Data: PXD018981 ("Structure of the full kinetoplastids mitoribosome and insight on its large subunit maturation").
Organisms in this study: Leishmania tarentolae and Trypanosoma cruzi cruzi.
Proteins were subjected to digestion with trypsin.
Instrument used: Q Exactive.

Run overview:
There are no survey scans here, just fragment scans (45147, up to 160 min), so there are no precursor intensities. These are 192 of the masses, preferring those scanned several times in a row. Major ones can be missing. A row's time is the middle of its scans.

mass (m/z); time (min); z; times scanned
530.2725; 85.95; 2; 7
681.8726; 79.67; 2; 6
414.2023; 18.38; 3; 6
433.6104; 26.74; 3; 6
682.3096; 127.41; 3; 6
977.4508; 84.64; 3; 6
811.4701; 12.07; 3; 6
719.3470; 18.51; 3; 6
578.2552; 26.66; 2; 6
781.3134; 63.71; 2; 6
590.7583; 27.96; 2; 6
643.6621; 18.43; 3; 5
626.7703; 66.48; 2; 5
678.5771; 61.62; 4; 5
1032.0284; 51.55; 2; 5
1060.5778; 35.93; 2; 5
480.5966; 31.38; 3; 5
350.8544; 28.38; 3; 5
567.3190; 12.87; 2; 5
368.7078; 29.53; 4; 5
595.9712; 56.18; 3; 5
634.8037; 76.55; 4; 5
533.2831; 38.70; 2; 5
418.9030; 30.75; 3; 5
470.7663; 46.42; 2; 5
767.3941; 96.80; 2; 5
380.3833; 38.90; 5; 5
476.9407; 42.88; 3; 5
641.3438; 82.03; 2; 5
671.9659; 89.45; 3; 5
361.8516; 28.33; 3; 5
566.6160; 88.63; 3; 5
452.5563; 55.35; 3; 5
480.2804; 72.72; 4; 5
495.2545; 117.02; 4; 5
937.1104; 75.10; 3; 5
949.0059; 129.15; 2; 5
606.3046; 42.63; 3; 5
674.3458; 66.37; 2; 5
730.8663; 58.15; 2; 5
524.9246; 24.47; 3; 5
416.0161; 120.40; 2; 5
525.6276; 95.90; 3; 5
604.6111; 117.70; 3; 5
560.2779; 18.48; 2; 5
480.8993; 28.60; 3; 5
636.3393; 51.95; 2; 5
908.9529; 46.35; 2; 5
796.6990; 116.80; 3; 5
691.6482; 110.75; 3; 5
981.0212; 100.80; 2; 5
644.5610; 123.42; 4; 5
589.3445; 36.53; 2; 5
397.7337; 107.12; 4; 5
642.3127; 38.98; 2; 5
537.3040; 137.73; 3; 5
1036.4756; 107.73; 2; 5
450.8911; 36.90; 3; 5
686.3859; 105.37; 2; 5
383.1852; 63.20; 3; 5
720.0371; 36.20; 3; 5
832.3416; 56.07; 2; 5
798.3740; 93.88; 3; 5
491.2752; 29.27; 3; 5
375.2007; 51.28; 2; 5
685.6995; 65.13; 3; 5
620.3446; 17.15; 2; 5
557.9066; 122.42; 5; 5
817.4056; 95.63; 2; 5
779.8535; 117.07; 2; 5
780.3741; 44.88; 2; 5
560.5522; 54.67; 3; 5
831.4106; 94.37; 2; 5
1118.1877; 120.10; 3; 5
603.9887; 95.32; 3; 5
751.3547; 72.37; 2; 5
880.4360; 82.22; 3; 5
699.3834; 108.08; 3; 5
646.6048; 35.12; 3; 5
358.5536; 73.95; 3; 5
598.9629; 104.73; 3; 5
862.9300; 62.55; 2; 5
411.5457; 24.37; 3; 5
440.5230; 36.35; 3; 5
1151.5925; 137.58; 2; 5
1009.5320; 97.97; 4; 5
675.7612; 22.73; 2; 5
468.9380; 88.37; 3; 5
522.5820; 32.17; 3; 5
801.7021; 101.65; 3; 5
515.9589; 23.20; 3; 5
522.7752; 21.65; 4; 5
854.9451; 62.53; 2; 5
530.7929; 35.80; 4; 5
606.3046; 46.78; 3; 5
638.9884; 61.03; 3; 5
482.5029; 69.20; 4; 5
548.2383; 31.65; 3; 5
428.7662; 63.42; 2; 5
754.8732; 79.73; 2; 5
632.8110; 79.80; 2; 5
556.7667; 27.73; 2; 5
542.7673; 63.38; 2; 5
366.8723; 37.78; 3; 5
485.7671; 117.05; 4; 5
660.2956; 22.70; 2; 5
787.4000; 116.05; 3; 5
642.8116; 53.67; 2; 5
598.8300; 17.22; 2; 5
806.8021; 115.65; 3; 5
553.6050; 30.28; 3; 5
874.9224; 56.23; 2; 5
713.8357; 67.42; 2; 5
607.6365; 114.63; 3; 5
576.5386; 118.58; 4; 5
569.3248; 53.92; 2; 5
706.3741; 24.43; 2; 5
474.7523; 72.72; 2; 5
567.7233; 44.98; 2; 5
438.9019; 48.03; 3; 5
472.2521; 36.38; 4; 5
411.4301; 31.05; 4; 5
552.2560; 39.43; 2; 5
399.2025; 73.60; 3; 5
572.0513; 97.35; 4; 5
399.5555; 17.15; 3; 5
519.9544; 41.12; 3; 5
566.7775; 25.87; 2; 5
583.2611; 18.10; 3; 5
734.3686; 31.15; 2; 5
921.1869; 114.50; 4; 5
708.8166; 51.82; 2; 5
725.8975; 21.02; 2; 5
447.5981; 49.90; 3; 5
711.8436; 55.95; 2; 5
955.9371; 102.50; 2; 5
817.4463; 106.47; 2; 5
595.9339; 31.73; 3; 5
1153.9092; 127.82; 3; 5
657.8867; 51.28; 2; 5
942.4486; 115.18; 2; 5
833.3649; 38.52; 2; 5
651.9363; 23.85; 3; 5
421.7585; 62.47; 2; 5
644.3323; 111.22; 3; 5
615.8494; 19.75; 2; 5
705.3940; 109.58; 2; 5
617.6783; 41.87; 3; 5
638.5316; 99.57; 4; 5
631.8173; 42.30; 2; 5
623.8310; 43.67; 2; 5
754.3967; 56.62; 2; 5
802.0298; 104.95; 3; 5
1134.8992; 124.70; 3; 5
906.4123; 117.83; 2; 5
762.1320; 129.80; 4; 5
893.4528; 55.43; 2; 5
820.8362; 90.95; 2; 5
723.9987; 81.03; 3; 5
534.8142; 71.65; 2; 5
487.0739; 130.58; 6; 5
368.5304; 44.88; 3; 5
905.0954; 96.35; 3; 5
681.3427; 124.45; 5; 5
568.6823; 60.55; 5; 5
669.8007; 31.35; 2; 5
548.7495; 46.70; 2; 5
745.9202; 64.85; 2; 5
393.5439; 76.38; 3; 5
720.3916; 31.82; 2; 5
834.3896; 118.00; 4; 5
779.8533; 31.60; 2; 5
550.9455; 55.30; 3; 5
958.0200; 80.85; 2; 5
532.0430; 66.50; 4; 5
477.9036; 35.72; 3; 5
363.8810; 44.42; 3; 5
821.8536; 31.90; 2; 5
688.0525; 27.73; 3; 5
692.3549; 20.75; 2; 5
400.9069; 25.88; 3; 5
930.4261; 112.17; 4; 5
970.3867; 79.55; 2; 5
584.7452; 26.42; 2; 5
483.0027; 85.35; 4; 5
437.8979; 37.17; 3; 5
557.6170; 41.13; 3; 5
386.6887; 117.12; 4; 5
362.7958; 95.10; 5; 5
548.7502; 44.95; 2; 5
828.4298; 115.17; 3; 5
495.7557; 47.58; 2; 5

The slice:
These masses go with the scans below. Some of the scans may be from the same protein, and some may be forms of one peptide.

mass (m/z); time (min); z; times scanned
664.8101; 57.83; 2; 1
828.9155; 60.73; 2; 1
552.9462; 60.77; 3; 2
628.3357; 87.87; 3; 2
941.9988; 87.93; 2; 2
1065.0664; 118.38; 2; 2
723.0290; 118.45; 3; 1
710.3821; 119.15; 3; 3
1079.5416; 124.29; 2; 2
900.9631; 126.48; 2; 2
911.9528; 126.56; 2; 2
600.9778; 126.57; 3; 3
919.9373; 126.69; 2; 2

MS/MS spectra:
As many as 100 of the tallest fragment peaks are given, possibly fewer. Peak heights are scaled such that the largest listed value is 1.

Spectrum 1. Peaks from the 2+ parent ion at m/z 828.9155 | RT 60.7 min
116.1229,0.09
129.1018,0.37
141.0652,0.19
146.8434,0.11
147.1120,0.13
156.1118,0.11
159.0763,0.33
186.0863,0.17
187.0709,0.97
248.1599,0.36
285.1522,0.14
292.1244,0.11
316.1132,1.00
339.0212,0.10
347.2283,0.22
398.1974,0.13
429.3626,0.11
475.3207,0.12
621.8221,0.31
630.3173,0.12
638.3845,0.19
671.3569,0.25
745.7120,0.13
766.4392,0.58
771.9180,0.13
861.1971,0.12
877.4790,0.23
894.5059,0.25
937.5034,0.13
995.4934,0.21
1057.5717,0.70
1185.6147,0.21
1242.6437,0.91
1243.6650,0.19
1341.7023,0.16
Fragment ions: 147.1120 y1 +K | 248.1599 y2 +T | 347.2283 y3 +V | 475.3207 y4 +K | 638.3845 y5 +Y | 766.4392 y7 +GA | 894.5059 y8 +Q | 1057.5717 y9 +Y | 1185.6147 y10 +Q | 1242.6437 y11 +G | 621.8221 y11²⁺ | 1341.7023 y12 +V | 671.3569 y12²⁺ | 187.0709 b2 +GE | 316.1132 b3 +E | 129.1018 y1-H2O | 877.4790 y8-NH3 | 159.0763 a2 | 186.0863 GQ internal | 285.1522 VGQ internal
Match: GEEVGQYQGAYKVTK (confidence 0.99)

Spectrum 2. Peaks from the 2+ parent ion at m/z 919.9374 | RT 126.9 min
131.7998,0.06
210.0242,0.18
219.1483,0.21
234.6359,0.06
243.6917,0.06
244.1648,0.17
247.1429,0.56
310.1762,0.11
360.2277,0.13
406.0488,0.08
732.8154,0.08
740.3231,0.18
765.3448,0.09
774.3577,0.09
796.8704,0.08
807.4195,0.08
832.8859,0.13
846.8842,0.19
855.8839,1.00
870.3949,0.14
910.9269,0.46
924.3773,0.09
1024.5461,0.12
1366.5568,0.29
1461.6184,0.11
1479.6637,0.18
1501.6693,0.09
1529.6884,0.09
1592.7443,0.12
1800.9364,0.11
Fragment ions: 310.1762 y2 +YK | 1366.5568 y12 | 1479.6637 y13 +L | 740.3231 y13²⁺ | 1592.7443 y14 +I | 796.8704 y14²⁺ | 870.3949 y15²⁺ +F | 247.1429 b2 +VF | 360.2277 b3 +I | 1529.6884 b14 | 1461.6184 y13-H2O | 219.1483 a2 | 910.9269 prec-H2O²⁺
Match: VFILGEEVGQYQGAYK, carrying a calcium ion in place of two protons (+37.947 Da) at an undetermined site (confidence 0.40); something unlisted (confidence 0.60)

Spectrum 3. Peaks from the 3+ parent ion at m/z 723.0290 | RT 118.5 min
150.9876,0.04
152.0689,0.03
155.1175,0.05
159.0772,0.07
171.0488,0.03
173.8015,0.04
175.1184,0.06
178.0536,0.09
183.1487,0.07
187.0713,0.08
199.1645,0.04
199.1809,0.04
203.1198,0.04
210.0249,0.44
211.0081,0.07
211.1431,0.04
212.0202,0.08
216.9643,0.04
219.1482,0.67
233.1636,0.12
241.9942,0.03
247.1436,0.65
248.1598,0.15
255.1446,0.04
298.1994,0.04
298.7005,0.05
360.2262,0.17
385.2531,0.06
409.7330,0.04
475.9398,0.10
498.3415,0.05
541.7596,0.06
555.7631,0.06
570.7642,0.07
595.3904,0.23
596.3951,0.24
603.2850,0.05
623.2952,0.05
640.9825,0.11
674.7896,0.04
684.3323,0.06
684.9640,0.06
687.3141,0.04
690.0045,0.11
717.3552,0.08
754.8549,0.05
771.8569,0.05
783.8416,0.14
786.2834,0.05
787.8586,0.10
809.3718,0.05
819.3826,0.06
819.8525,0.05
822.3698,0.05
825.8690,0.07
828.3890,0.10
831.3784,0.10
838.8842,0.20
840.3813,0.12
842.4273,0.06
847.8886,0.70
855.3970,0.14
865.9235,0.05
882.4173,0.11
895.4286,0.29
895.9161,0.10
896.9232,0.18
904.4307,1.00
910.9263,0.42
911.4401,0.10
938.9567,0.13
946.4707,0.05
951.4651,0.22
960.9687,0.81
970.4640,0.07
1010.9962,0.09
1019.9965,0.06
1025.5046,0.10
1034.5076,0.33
Fragment ions: 248.1598 y2 +TK | 754.8549 y13²⁺ | 819.3826 y14²⁺ +E | 847.8886 y15²⁺ +G | 904.4307 y16²⁺ +L | 603.2850 y16³⁺ | 960.9687 y17²⁺ +I | 640.9825 y17³⁺ | 1034.5076 y18²⁺ +F | 690.0045 y18³⁺ | 247.1436 b2 +VF | 360.2262 b3 +I | 910.9263 b16²⁺ | 1010.9962 b18²⁺ +VT | 838.8842 y15-H2O²⁺ | 895.4286 y16-H2O²⁺ | 895.9161 y16-NH3²⁺ | 1025.5046 y18-H2O²⁺ | 951.4651 b17-H2O²⁺ | 219.1482 a2 | 717.3552 prec-NH3³⁺ | 159.0772 GE-CO internal | 187.0713 GE internal
Match: VFILGEEVGQYQGAYKVTK, carrying a calcium ion in place of two protons (+37.947 Da) at an undetermined site (confidence 0.90)

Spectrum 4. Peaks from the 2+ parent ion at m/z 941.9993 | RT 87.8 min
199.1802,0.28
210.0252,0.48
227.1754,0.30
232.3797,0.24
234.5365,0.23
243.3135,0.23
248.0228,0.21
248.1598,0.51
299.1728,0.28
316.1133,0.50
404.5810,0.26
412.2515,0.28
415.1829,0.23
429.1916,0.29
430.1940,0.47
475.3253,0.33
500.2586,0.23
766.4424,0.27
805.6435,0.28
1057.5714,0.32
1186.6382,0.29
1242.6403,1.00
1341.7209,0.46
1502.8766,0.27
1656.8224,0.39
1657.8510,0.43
Compared with scan 1, the neutral mass is about 226.17 Da heavier. Shared peaks include that scan's y2, y4, y7, y9, y11 and y12.
Fragment ions: 248.1598 y2 +TK | 475.3253 y4 +KV | 766.4424 y7 +GAY | 1057.5714 y9 +YQ | 1242.6403 y11 +GQ | 1341.7209 y12 +V | 1656.8224 y15 +GEE | 227.1754 b2 +IL | 199.1802 a2 | 316.1133 GEE internal | 415.1829 GEEV internal
Match: ILGEEVGQYQGAYKVTK (confidence 0.90)

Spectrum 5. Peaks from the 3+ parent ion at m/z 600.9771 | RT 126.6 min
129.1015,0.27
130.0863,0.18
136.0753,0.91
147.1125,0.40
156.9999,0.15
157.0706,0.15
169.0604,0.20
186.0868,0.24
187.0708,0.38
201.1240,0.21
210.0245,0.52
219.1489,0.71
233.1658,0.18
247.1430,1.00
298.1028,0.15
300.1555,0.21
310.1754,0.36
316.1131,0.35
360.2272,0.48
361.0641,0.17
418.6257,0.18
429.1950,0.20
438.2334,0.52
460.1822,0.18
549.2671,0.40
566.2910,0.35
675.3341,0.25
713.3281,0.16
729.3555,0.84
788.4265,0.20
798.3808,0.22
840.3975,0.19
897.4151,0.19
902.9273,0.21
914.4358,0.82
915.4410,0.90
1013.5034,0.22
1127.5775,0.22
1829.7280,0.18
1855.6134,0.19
Fragment ions: 147.1125 y1 +K | 310.1754 y2 +Y | 438.2334 y4 +GA | 566.2910 y5 +Q | 729.3555 y6 +Y | 914.4358 y8 +GQ | 1013.5034 y9 +V | 247.1430 b2 +VF | 360.2272 b3 +I | 129.1015 y1-H2O | 130.0863 y1-NH3 | 549.2671 y5-NH3 | 897.4151 y8-NH3 | 219.1489 a2 | 169.0604 GE-H2O internal | 186.0868 GQ internal | 187.0708 GE internal | 298.1028 GEE-H2O internal | 300.1555 LGE internal | 316.1131 GEE internal | 429.1950 LGEE internal | 136.0753 Imm-Y | 915.4410 y8 13C
Match: VFILGEEVGQYQGAYK (confidence 0.99)

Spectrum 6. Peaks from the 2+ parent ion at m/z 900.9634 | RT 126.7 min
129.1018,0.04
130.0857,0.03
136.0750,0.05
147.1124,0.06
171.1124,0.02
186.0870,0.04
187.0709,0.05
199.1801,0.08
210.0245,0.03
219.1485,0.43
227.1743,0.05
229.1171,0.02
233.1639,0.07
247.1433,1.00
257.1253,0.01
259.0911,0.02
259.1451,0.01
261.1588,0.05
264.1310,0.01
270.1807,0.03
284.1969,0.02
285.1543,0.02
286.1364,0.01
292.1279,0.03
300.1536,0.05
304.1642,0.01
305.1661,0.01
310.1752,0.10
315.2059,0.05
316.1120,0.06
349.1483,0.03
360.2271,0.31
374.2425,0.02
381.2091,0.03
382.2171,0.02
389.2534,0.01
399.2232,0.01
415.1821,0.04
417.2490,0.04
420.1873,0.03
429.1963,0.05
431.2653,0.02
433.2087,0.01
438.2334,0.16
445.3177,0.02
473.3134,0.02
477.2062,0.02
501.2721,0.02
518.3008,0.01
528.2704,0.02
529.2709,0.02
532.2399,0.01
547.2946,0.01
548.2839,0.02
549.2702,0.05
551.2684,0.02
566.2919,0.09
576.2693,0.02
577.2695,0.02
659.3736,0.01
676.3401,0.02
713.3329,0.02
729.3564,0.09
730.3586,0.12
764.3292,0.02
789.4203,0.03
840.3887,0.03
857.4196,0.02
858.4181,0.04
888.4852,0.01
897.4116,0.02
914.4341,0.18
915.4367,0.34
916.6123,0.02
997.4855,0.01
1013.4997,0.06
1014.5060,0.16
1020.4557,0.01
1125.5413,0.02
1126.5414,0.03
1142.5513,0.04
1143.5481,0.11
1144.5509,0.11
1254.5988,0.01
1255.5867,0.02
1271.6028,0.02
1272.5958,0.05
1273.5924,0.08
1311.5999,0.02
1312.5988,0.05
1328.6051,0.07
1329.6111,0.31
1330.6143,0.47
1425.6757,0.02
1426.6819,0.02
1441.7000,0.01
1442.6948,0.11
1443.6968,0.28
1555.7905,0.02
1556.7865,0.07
The same neutral mass as scan 5, at another charge and at about the same time. Recurring here: that scan's b3, y1, y2, y4, y5, y6, y8 and y9.
Fragment ions: 147.1124 y1 +K | 310.1752 y2 +Y | 381.2091 y3 +A | 438.2334 y4 +G | 566.2919 y5 +Q | 729.3564 y6 +Y | 857.4196 y7 +Q | 914.4341 y8 +G | 1013.4997 y9 +V | 1142.5513 y10 +E | 1271.6028 y11 +E | 1328.6051 y12 +G | 1441.7000 y13 +L | 247.1433 b2 +VF | 360.2271 b3 +I | 473.3134 b4 +L | 659.3736 b6 +GE | 129.1018 y1-H2O | 130.0857 y1-NH3 | 549.2702 y5-NH3 | 840.3887 y7-NH3 | 897.4116 y8-NH3 | 1311.5999 y12-NH3 | 219.1485 a2 | 445.3177 a4 | 171.1124 LG internal | 186.0870 GQ internal | 187.0709 GE internal | 199.1801 IL-CO internal | 227.1743 IL internal | 229.1171 EV internal | 233.1639 FI-CO internal | 257.1253 QGA internal | 259.0911 EE internal | 261.1588 FI internal | 264.1310 QY-CO internal | 284.1969 ILG internal | 285.1543 VGQ internal | 286.1364 EVG internal | 292.1279 QY internal | 300.1536 LGE internal | 316.1120 GEE internal | 349.1483 GQY internal | 374.2425 FIL internal | 415.1821 GEEV internal | 420.1873 QYQ internal | 429.1963 LGEE internal | 431.2653 FILG internal | 477.2062 GQYQ internal | 136.0750 Imm-Y
Match: VFILGEEVGQYQGAYK (confidence 0.99)

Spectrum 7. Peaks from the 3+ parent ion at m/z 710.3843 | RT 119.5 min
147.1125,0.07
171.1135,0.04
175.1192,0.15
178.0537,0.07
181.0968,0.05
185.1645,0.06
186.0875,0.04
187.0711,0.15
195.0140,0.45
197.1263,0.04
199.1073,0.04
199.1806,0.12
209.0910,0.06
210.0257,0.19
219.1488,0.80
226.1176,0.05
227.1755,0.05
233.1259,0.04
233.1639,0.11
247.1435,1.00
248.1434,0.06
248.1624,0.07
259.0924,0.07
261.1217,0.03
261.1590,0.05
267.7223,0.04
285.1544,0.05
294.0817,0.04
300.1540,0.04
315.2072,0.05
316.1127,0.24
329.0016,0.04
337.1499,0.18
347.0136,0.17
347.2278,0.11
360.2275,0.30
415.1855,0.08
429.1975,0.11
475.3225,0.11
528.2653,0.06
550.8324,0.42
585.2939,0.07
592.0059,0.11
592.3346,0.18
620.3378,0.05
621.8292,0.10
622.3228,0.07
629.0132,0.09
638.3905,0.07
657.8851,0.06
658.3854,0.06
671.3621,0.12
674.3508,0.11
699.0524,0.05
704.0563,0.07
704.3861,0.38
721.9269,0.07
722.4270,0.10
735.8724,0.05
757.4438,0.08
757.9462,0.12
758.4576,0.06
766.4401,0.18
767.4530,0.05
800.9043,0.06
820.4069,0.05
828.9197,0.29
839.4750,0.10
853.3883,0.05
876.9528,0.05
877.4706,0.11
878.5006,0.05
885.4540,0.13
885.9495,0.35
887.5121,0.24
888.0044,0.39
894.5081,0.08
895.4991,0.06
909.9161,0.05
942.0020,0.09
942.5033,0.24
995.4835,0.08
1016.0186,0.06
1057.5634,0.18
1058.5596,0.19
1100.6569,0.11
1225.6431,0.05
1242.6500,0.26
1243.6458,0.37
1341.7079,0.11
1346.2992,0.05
Against scan 3, this peptide measures about 37.93 Da lighter. Recurring here: that scan's b2, b3 and y2. Moved by the same mass, divided by the ion's charge: that scan's y13²⁺ to 735.8724, y15²⁺ to 828.9197, y16²⁺ to 885.4540, y17²⁺ to 942.0020.
Fragment ions: 147.1125 y1 +K | 248.1624 y2 +T | 347.2278 y3 +V | 475.3225 y4 +K | 638.3905 y5 +Y | 766.4401 y7 +GA | 894.5081 y8 +Q | 1057.5634 y9 +Y | 1242.6500 y11 +GQ | 621.8292 y11²⁺ | 1341.7079 y12 +V | 671.3621 y12²⁺ | 735.8724 y13²⁺ +E | 828.9197 y15²⁺ +GE | 885.4540 y16²⁺ +L | 942.0020 y17²⁺ +I | 247.1435 b2 +VF | 360.2275 b3 +I | 877.4706 y8-NH3 | 1225.6431 y11-NH3 | 820.4069 y15-NH3²⁺ | 876.9528 y16-NH3²⁺ | 219.1488 a2 | 704.3861 prec-H2O³⁺ | 285.1544 VGQ internal | 300.1540 LGE internal | 316.1127 GEE internal | 429.1975 LGEE internal | 1058.5596 y9 13C | 1243.6458 y11 13C
Match: VFILGEEVGQYQGAYKVTK (confidence 0.99)

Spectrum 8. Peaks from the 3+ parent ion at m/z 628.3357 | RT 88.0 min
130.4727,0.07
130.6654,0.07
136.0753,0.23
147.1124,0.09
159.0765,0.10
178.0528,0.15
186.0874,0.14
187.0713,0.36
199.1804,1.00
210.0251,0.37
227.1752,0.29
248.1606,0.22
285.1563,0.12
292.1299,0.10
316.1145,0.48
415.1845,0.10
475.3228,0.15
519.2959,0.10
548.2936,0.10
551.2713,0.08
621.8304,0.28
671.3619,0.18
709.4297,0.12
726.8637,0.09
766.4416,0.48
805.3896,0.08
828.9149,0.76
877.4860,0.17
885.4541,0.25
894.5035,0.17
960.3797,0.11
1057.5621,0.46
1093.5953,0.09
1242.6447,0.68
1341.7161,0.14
The same neutral mass as scan 4, at another charge and at about the same time. Shared peaks include that scan's b2, y2, y4, y7, y9, y11 and y12.
Fragment ions: 147.1124 y1 +K | 248.1606 y2 +T | 475.3228 y4 +KV | 709.4297 y6 +AY | 766.4416 y7 +G | 894.5035 y8 +Q | 1057.5621 y9 +Y | 1242.6447 y11 +GQ | 621.8304 y11²⁺ | 1341.7161 y12 +V | 671.3619 y12²⁺ | 828.9149 y15²⁺ +GEE | 885.4541 y16²⁺ +L | 227.1752 b2 +IL | 199.1804 a2 | 159.0765 GE-CO internal | 186.0874 GQ internal | 187.0713 GE internal | 285.1563 VGQ internal | 292.1299 QY internal | 316.1145 GEE internal | 415.1845 GEEV internal | 136.0753 Imm-Y
Match: ILGEEVGQYQGAYKVTK (confidence 0.99)

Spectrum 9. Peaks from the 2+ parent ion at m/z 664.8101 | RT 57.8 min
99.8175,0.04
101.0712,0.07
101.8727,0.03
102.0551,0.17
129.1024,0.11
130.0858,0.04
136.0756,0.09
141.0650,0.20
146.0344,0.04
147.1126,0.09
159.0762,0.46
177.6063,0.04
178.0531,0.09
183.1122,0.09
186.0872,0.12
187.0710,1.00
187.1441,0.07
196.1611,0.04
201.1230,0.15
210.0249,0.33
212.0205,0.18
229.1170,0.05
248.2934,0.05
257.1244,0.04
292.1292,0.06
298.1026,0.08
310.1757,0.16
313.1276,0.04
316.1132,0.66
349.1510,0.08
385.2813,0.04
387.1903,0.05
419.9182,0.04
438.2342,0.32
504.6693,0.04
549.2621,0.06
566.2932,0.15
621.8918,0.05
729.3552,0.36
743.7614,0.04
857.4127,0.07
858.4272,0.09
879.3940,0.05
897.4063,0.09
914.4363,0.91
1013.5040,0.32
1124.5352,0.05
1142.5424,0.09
Against scan 1, this peptide measures about 328.21 Da lighter. The peaks in common include scan 1's b2, b3 and y1. Moved by the same mass: scan 1's y5 to 310.1757 (y2 here), y7 to 438.2342 (y4 here), y8 to 566.2932 (y5 here), y9 to 729.3552 (y6 here), y10 to 857.4127 (y7 here).
Fragment ions: 147.1126 y1 +K | 310.1757 y2 +Y | 438.2342 y4 +GA | 566.2932 y5 +Q | 729.3552 y6 +Y | 857.4127 y7 +Q | 914.4363 y8 +G | 1013.5040 y9 +V | 1142.5424 y10 +E | 187.0710 b2 +GE | 316.1132 b3 +E | 129.1024 y1-H2O | 130.0858 y1-NH3 | 549.2621 y5-NH3 | 897.4063 y8-NH3 | 1124.5352 y10-H2O | 298.1026 b3-H2O | 159.0762 a2 | 186.0872 GQ internal | 201.1230 EV-CO internal | 229.1170 EV internal | 257.1244 QGA internal | 292.1292 QY internal | 349.1510 GQY internal | 101.0712 Imm-Q | 102.0551 Imm-E | 136.0756 Imm-Y
Match: GEEVGQYQGAYK (confidence 0.99)

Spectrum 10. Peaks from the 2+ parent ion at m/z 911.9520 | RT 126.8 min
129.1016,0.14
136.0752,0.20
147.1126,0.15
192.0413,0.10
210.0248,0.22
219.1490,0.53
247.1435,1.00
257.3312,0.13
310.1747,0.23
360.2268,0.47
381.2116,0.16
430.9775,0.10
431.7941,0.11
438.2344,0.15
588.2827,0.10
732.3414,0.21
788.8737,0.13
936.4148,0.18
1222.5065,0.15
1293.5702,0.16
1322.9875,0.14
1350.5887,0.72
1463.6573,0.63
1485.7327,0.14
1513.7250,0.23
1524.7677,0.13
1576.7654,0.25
Fragment ions: no ion series assigned
Match: unassigned

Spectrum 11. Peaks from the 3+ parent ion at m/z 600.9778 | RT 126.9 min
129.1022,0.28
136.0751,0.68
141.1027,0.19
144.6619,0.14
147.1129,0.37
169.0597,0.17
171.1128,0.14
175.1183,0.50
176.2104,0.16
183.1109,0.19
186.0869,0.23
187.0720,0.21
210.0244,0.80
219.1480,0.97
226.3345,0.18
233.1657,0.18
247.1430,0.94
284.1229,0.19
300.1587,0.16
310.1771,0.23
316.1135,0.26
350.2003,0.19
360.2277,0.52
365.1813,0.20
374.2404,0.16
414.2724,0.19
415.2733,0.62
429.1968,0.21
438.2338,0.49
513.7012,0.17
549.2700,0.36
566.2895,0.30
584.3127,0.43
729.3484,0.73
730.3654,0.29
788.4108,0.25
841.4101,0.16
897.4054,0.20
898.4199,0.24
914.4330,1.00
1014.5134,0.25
Same neutral mass as scan 6, at another charge and at about the same time. Recurring here: that scan's b2, b3, y1, y2, y4, y5, y6 and y8.
Fragment ions: 147.1129 y1 +K | 310.1771 y2 +Y | 438.2338 y4 +GA | 566.2895 y5 +Q | 729.3484 y6 +Y | 365.1813 y6²⁺ | 914.4330 y8 +GQ | 247.1430 b2 +VF | 360.2277 b3 +I | 788.4108 b7 | 129.1022 y1-H2O | 549.2700 y5-NH3 | 897.4054 y8-NH3 | 219.1480 a2 | 169.0597 GE-H2O internal | 171.1128 LG internal | 186.0869 GQ internal | 187.0720 GE internal | 316.1135 GEE internal | 374.2404 FIL internal | 429.1968 LGEE internal | 136.0751 Imm-Y
Match: VFILGEEVGQYQGAYK (confidence 0.99)

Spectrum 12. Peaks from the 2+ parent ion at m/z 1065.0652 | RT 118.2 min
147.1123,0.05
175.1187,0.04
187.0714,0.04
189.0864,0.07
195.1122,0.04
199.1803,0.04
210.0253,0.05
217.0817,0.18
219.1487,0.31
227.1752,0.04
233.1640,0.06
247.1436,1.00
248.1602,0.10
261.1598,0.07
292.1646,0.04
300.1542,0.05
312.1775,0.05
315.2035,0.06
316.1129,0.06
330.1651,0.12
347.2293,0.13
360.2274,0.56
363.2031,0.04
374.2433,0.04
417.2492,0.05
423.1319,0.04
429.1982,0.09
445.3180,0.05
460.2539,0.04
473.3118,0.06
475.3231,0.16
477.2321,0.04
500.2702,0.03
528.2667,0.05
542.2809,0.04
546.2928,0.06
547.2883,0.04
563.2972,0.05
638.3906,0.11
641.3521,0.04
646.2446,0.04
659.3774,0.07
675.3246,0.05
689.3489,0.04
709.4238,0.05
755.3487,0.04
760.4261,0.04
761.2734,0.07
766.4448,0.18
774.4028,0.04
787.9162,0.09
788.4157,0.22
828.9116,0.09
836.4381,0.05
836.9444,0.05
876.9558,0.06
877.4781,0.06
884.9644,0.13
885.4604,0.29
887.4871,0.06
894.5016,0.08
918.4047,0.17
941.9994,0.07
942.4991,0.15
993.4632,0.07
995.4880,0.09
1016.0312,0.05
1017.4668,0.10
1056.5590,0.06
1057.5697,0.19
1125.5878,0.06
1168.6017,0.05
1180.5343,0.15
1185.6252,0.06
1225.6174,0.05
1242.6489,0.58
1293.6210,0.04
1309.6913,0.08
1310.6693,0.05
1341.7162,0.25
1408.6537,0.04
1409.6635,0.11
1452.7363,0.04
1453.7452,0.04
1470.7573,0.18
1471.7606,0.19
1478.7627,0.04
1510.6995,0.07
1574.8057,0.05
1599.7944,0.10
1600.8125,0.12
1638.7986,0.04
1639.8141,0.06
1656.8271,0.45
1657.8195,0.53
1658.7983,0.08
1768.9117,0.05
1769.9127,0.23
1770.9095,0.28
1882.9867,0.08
The same neutral mass as scan 7, in a different charge state. Recurring here: that scan's y7, y8, y9, y11, y12, y15²⁺, y16²⁺ and y17²⁺.
Fragment ions: 147.1123 y1 +K | 248.1602 y2 +T | 347.2293 y3 +V | 475.3231 y4 +K | 638.3906 y5 +Y | 709.4238 y6 +A | 766.4448 y7 +G | 894.5016 y8 +Q | 1057.5697 y9 +Y | 1185.6252 y10 +Q | 1242.6489 y11 +G | 1341.7162 y12 +V | 1470.7573 y13 +E | 1599.7944 y14 +E | 1656.8271 y15 +G | 828.9116 y15²⁺ | 1769.9127 y16 +L | 885.4604 y16²⁺ | 1882.9867 y17 +I | 941.9994 y17²⁺ | 247.1436 b2 +VF | 360.2274 b3 +I | 473.3118 b4 +L | 659.3774 b6 +GE | 788.4157 b7 +E | 887.4871 b8 +V | 877.4781 y8-NH3 | 1168.6017 y10-NH3 | 1225.6174 y11-NH3 | 1452.7363 y13-H2O | 1453.7452 y13-NH3 | 1638.7986 y15-H2O | 219.1487 a2 | 445.3180 a4 | 760.4261 a7 | 1056.5590 prec-NH3²⁺ | 187.0714 GE internal | 199.1803 IL-CO internal | 227.1752 IL internal | 233.1640 FI-CO internal | 261.1598 FI internal | 292.1646 YK internal | 300.1542 LGE internal | 316.1129 GEE internal | 363.2031 AYK internal | 374.2433 FIL internal | 429.1982 LGEE internal | 942.4991 y17²⁺ 13C | 1471.7606 y13 13C | 1639.8141 y15-H2O 13C | 1657.8195 y15 13C | 1770.9095 y16 13C
Match: VFILGEEVGQYQGAYKVTK (confidence 0.99)

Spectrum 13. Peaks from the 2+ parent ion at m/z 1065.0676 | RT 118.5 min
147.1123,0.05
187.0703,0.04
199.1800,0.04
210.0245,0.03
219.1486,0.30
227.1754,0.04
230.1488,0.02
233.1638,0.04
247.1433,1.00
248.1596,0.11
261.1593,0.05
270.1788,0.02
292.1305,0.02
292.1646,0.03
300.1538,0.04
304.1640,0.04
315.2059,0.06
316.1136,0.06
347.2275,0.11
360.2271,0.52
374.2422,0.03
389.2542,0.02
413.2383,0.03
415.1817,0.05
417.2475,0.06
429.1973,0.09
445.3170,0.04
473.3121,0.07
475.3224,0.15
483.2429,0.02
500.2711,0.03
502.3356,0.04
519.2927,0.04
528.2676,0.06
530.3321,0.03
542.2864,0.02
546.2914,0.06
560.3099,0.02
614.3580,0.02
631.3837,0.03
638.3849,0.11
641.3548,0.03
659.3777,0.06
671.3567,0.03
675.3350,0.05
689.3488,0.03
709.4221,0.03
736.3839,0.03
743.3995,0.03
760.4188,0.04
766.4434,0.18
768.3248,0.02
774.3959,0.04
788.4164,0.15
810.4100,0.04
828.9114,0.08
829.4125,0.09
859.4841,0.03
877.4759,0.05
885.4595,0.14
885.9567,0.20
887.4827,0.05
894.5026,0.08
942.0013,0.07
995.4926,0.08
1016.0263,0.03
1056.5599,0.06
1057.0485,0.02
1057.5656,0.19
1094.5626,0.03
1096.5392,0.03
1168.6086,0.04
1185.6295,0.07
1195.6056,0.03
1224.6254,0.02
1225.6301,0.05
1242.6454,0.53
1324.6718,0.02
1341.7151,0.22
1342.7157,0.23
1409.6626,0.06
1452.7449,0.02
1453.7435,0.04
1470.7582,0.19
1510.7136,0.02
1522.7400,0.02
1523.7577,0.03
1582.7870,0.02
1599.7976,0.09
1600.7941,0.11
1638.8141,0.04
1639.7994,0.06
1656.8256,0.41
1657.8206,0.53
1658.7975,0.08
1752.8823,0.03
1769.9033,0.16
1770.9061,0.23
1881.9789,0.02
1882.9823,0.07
Same precursor as scan 12 and at about the same time. Shared peaks include that scan's y13, y14, y15, y15²⁺, y16, y16²⁺, y17 and y17²⁺.
Fragment ions: 147.1123 y1 +K | 248.1596 y2 +T | 347.2275 y3 +V | 475.3224 y4 +K | 638.3849 y5 +Y | 709.4221 y6 +A | 766.4434 y7 +G | 894.5026 y8 +Q | 1057.5656 y9 +Y | 1185.6295 y10 +Q | 1242.6454 y11 +G | 1341.7151 y12 +V | 671.3567 y12²⁺ | 1470.7582 y13 +E | 1599.7976 y14 +E | 1656.8256 y15 +G | 828.9114 y15²⁺ | 1769.9033 y16 +L | 885.4595 y16²⁺ | 1882.9823 y17 +I | 942.0013 y17²⁺ | 247.1433 b2 +VF | 360.2271 b3 +I | 473.3121 b4 +L | 530.3321 b5 +G | 659.3777 b6 +E | 788.4164 b7 +E | 887.4827 b8 +V | 1881.9789 b17 | 230.1488 y2-H2O | 877.4759 y8-NH3 | 1224.6254 y11-H2O | 1452.7449 y13-H2O | 1638.8141 y15-H2O | 1639.7994 y15-NH3 | 1752.8823 y16-NH3 | 219.1486 a2 | 445.3170 a4 | 502.3356 a5 | 631.3837 a6 | 760.4188 a7 | 859.4841 a8 | 1056.5599 prec-NH3²⁺ | 187.0703 GE internal | 199.1800 IL-CO internal | 227.1754 IL internal | 233.1638 FI-CO internal | 261.1593 FI internal | 292.1305 QY internal | 292.1646 YK internal | 300.1538 LGE internal | 316.1136 GEE internal | 374.2422 FIL internal | 413.2383 ILGE internal | 415.1817 GEEV internal | 429.1973 LGEE internal | 829.4125 y15²⁺ 13C | 885.9567 y16²⁺ 13C | 1342.7157 y12 13C | 1453.7435 y13-H2O 13C | 1600.7941 y14 13C | 1657.8206 y15 13C | 1770.9061 y16 13C
Match: VFILGEEVGQYQGAYKVTK (confidence 0.99)

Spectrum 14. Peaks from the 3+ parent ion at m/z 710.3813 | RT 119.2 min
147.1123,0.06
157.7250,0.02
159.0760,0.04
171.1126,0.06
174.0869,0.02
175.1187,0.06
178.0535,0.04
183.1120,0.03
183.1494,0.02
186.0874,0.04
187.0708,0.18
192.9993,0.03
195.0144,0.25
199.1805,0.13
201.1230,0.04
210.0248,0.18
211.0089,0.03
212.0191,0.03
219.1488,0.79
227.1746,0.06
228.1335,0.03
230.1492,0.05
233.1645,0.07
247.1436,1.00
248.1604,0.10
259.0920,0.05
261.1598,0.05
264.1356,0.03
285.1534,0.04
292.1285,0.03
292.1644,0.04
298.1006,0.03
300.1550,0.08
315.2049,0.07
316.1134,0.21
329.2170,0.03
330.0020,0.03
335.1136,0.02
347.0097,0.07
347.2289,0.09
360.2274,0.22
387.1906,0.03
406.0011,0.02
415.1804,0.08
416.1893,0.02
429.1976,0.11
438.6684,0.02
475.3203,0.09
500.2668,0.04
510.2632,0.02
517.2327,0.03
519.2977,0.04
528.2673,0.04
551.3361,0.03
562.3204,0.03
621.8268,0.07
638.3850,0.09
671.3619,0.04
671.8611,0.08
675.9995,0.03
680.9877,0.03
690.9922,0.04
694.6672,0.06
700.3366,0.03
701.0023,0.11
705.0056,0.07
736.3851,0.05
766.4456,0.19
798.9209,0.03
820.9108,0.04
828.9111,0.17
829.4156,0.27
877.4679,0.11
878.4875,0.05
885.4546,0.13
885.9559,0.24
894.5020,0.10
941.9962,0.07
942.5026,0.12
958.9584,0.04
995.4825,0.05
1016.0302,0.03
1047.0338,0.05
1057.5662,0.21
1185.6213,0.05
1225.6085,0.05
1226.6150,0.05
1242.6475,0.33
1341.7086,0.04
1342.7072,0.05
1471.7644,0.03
Same neutral mass as scan 13, at another charge. Shared peaks include that scan's y9, y10, y11, y12, y12²⁺, y15²⁺, y16²⁺ and y17²⁺.
Fragment ions: 147.1123 y1 +K | 248.1604 y2 +T | 347.2289 y3 +V | 475.3203 y4 +K | 638.3850 y5 +Y | 766.4456 y7 +GA | 894.5020 y8 +Q | 1057.5662 y9 +Y | 1185.6213 y10 +Q | 1242.6475 y11 +G | 621.8268 y11²⁺ | 1341.7086 y12 +V | 671.3619 y12²⁺ | 828.9111 y15²⁺ +GEE | 885.4546 y16²⁺ +L | 941.9962 y17²⁺ +I | 247.1436 b2 +VF | 360.2274 b3 +I | 230.1492 y2-H2O | 329.2170 y3-H2O | 877.4679 y8-NH3 | 1225.6085 y11-NH3 | 219.1488 a2 | 159.0760 GE-CO internal | 171.1126 LG internal | 183.1120 VT-H2O internal | 186.0874 GQ internal | 187.0708 GE internal | 199.1805 IL-CO internal | 201.1230 VT internal | 227.1746 IL internal | 233.1645 FI-CO internal | 259.0920 EE internal | 261.1598 FI internal | 264.1356 QY-CO internal | 285.1534 VGQ internal | 292.1285 QY internal | 292.1644 YK internal | 298.1006 GEE-H2O internal | 300.1550 LGE internal | 316.1134 GEE internal | 415.1804 GEEV internal | 429.1976 LGEE internal | 829.4156 y15²⁺ 13C | 885.9559 y16²⁺ 13C | 942.5026 y17²⁺ 13C | 1226.6150 y11-NH3 13C | 1342.7072 y12 13C
Match: VFILGEEVGQYQGAYKVTK (confidence 0.99)

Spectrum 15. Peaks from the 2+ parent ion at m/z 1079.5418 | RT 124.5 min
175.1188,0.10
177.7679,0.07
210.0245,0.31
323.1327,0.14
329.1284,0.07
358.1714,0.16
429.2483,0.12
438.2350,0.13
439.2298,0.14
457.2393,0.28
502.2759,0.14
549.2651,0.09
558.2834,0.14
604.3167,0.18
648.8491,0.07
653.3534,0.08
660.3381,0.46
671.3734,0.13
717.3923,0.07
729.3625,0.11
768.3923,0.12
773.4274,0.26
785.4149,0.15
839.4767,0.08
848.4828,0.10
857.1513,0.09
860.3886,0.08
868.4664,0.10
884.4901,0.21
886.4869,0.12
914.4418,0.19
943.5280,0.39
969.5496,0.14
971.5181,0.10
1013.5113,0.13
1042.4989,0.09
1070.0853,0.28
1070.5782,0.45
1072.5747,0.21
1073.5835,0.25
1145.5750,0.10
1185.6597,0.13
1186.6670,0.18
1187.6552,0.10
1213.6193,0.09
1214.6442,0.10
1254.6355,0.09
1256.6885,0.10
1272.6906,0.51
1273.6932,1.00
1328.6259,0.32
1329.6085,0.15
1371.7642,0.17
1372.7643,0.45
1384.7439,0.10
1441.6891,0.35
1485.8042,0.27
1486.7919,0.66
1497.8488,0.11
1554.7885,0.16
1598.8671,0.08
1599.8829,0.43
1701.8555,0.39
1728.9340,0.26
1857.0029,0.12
Compared with scan 6, the neutral mass is about 357.16 Da heavier. The peaks in common include that scan's y4, y6, y8, y9, y12 and y13. Moved by the same mass: that scan's b3 to 717.3923 (b6 here).
Fragment ions: 438.2350 y4 | 729.3625 y6 +YQ | 914.4418 y8 +GQ | 1013.5113 y9 +V | 1328.6259 y12 +GEE | 1441.6891 y13 +L | 1554.7885 y14 +I | 1701.8555 y15 +F | 358.1714 b3 +DNK | 457.2393 b4 +V | 604.3167 b5 +F | 717.3923 b6 +I | 1145.5750 b10 | 549.2651 y5-NH3 | 439.2298 b4-H2O
Match: DNKVFILGEEVGQYQGAYK (confidence 0.99)
Likely co-fragmented peptide: KTAQELNVSLEGIIGTGGGVGR/2 at m/z 1078.58, with 175.1188 y1 | 429.2483 b4 | 502.2759 y6 | 671.3734 b6 | 773.4274 y9 | 785.4149 b7 | 884.4901 b8 | 971.5181 b9 | 1072.5747 y12 | 1185.6597 y13 | 1272.6906 y14 | 1371.7642 y15 | 1485.8042 y16

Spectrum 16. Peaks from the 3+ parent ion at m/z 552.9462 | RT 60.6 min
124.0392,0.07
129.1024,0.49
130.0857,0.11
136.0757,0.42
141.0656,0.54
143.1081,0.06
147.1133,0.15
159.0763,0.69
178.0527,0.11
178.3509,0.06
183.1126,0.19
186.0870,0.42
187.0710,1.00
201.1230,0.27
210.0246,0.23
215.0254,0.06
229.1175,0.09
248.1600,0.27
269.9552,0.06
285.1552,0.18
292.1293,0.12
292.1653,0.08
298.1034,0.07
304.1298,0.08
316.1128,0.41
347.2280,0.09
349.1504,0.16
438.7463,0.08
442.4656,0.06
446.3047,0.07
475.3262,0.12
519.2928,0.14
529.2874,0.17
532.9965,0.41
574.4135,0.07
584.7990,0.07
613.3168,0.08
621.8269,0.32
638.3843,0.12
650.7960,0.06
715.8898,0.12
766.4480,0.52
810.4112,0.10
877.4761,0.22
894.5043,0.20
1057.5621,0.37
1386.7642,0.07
The same neutral mass as scan 1, in a different charge state and at about the same time. Recurring here: that scan's y2, y3, y4, y5, y7, y8, y9 and y11²⁺.
Fragment ions: 147.1133 y1 +K | 248.1600 y2 +T | 347.2280 y3 +V | 475.3262 y4 +K | 638.3843 y5 +Y | 766.4480 y7 +GA | 894.5043 y8 +Q | 1057.5621 y9 +Y | 529.2874 y9²⁺ | 621.8269 y11²⁺ +GQ | 187.0710 b2 +GE | 316.1128 b3 +E | 129.1024 y1-H2O | 130.0857 y1-NH3 | 877.4761 y8-NH3 | 438.7463 y8-H2O²⁺ | 584.7990 y10-NH3²⁺ | 613.3168 y11-NH3²⁺ | 298.1034 b3-H2O | 159.0763 a2 | 183.1126 VT-H2O internal | 186.0870 GQ internal | 201.1230 VT internal | 229.1175 EV internal | 285.1552 VGQ internal | 292.1293 QY internal | 292.1653 YK internal | 349.1504 GQY internal | 136.0757 Imm-Y
Match: GEEVGQYQGAYKVTK (confidence 0.99)

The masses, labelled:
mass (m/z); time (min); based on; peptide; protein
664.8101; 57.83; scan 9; GEEVGQYQGAYK; Pyruvate dehydrogenase E1 component subunit beta (A0A2V2XA32)
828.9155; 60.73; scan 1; GEEVGQYQGAYKVTK; Pyruvate dehydrogenase E1 component subunit beta (A0A2V2XA32)
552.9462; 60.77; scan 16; GEEVGQYQGAYKVTK; Pyruvate dehydrogenase E1 component subunit beta (A0A2V2XA32)
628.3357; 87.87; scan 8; ILGEEVGQYQGAYKVTK; Pyruvate dehydrogenase E1 component subunit beta (A0A2V2XA32)
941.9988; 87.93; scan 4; ILGEEVGQYQGAYKVTK; Pyruvate dehydrogenase E1 component subunit beta (A0A2V2XA32)
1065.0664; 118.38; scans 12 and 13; VFILGEEVGQYQGAYKVTK; Pyruvate dehydrogenase E1 component subunit beta (A0A2V2XA32)
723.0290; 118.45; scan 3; VFILGEEVGQYQGAYKVTK with a calcium ion in place of two protons (+37.947 Da); the site is not settled; Pyruvate dehydrogenase E1 component subunit beta (A0A2V2XA32)
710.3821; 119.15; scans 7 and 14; VFILGEEVGQYQGAYKVTK; Pyruvate dehydrogenase E1 component subunit beta (A0A2V2XA32)
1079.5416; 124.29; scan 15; DNKVFILGEEVGQYQGAYK; Pyruvate dehydrogenase E1 component subunit beta (A0A2V2XA32)
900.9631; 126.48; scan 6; VFILGEEVGQYQGAYK; Pyruvate dehydrogenase E1 component subunit beta (A0A2V2XA32)
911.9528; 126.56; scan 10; unassigned; -
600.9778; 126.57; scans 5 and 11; VFILGEEVGQYQGAYK; Pyruvate dehydrogenase E1 component subunit beta (A0A2V2XA32)
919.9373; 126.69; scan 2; VFILGEEVGQYQGAYK with a calcium ion in place of two protons (+37.947 Da) (unlocalised) (only a guess); Pyruvate dehydrogenase E1 component subunit beta (A0A2V2XA32), if the peptide is right

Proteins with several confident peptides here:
- Scans 1, 3, 4, 5, 6, 7, 8, 9, 11, 12, 13, 14, 15 and 16: 6 peptides of Pyruvate dehydrogenase E1 component subunit beta (C3747_20g79, A0A2V2XA32, Trypanosoma cruzi). These scans cover residues 39-60 of its 347 residues. Scan 2 may belong here too.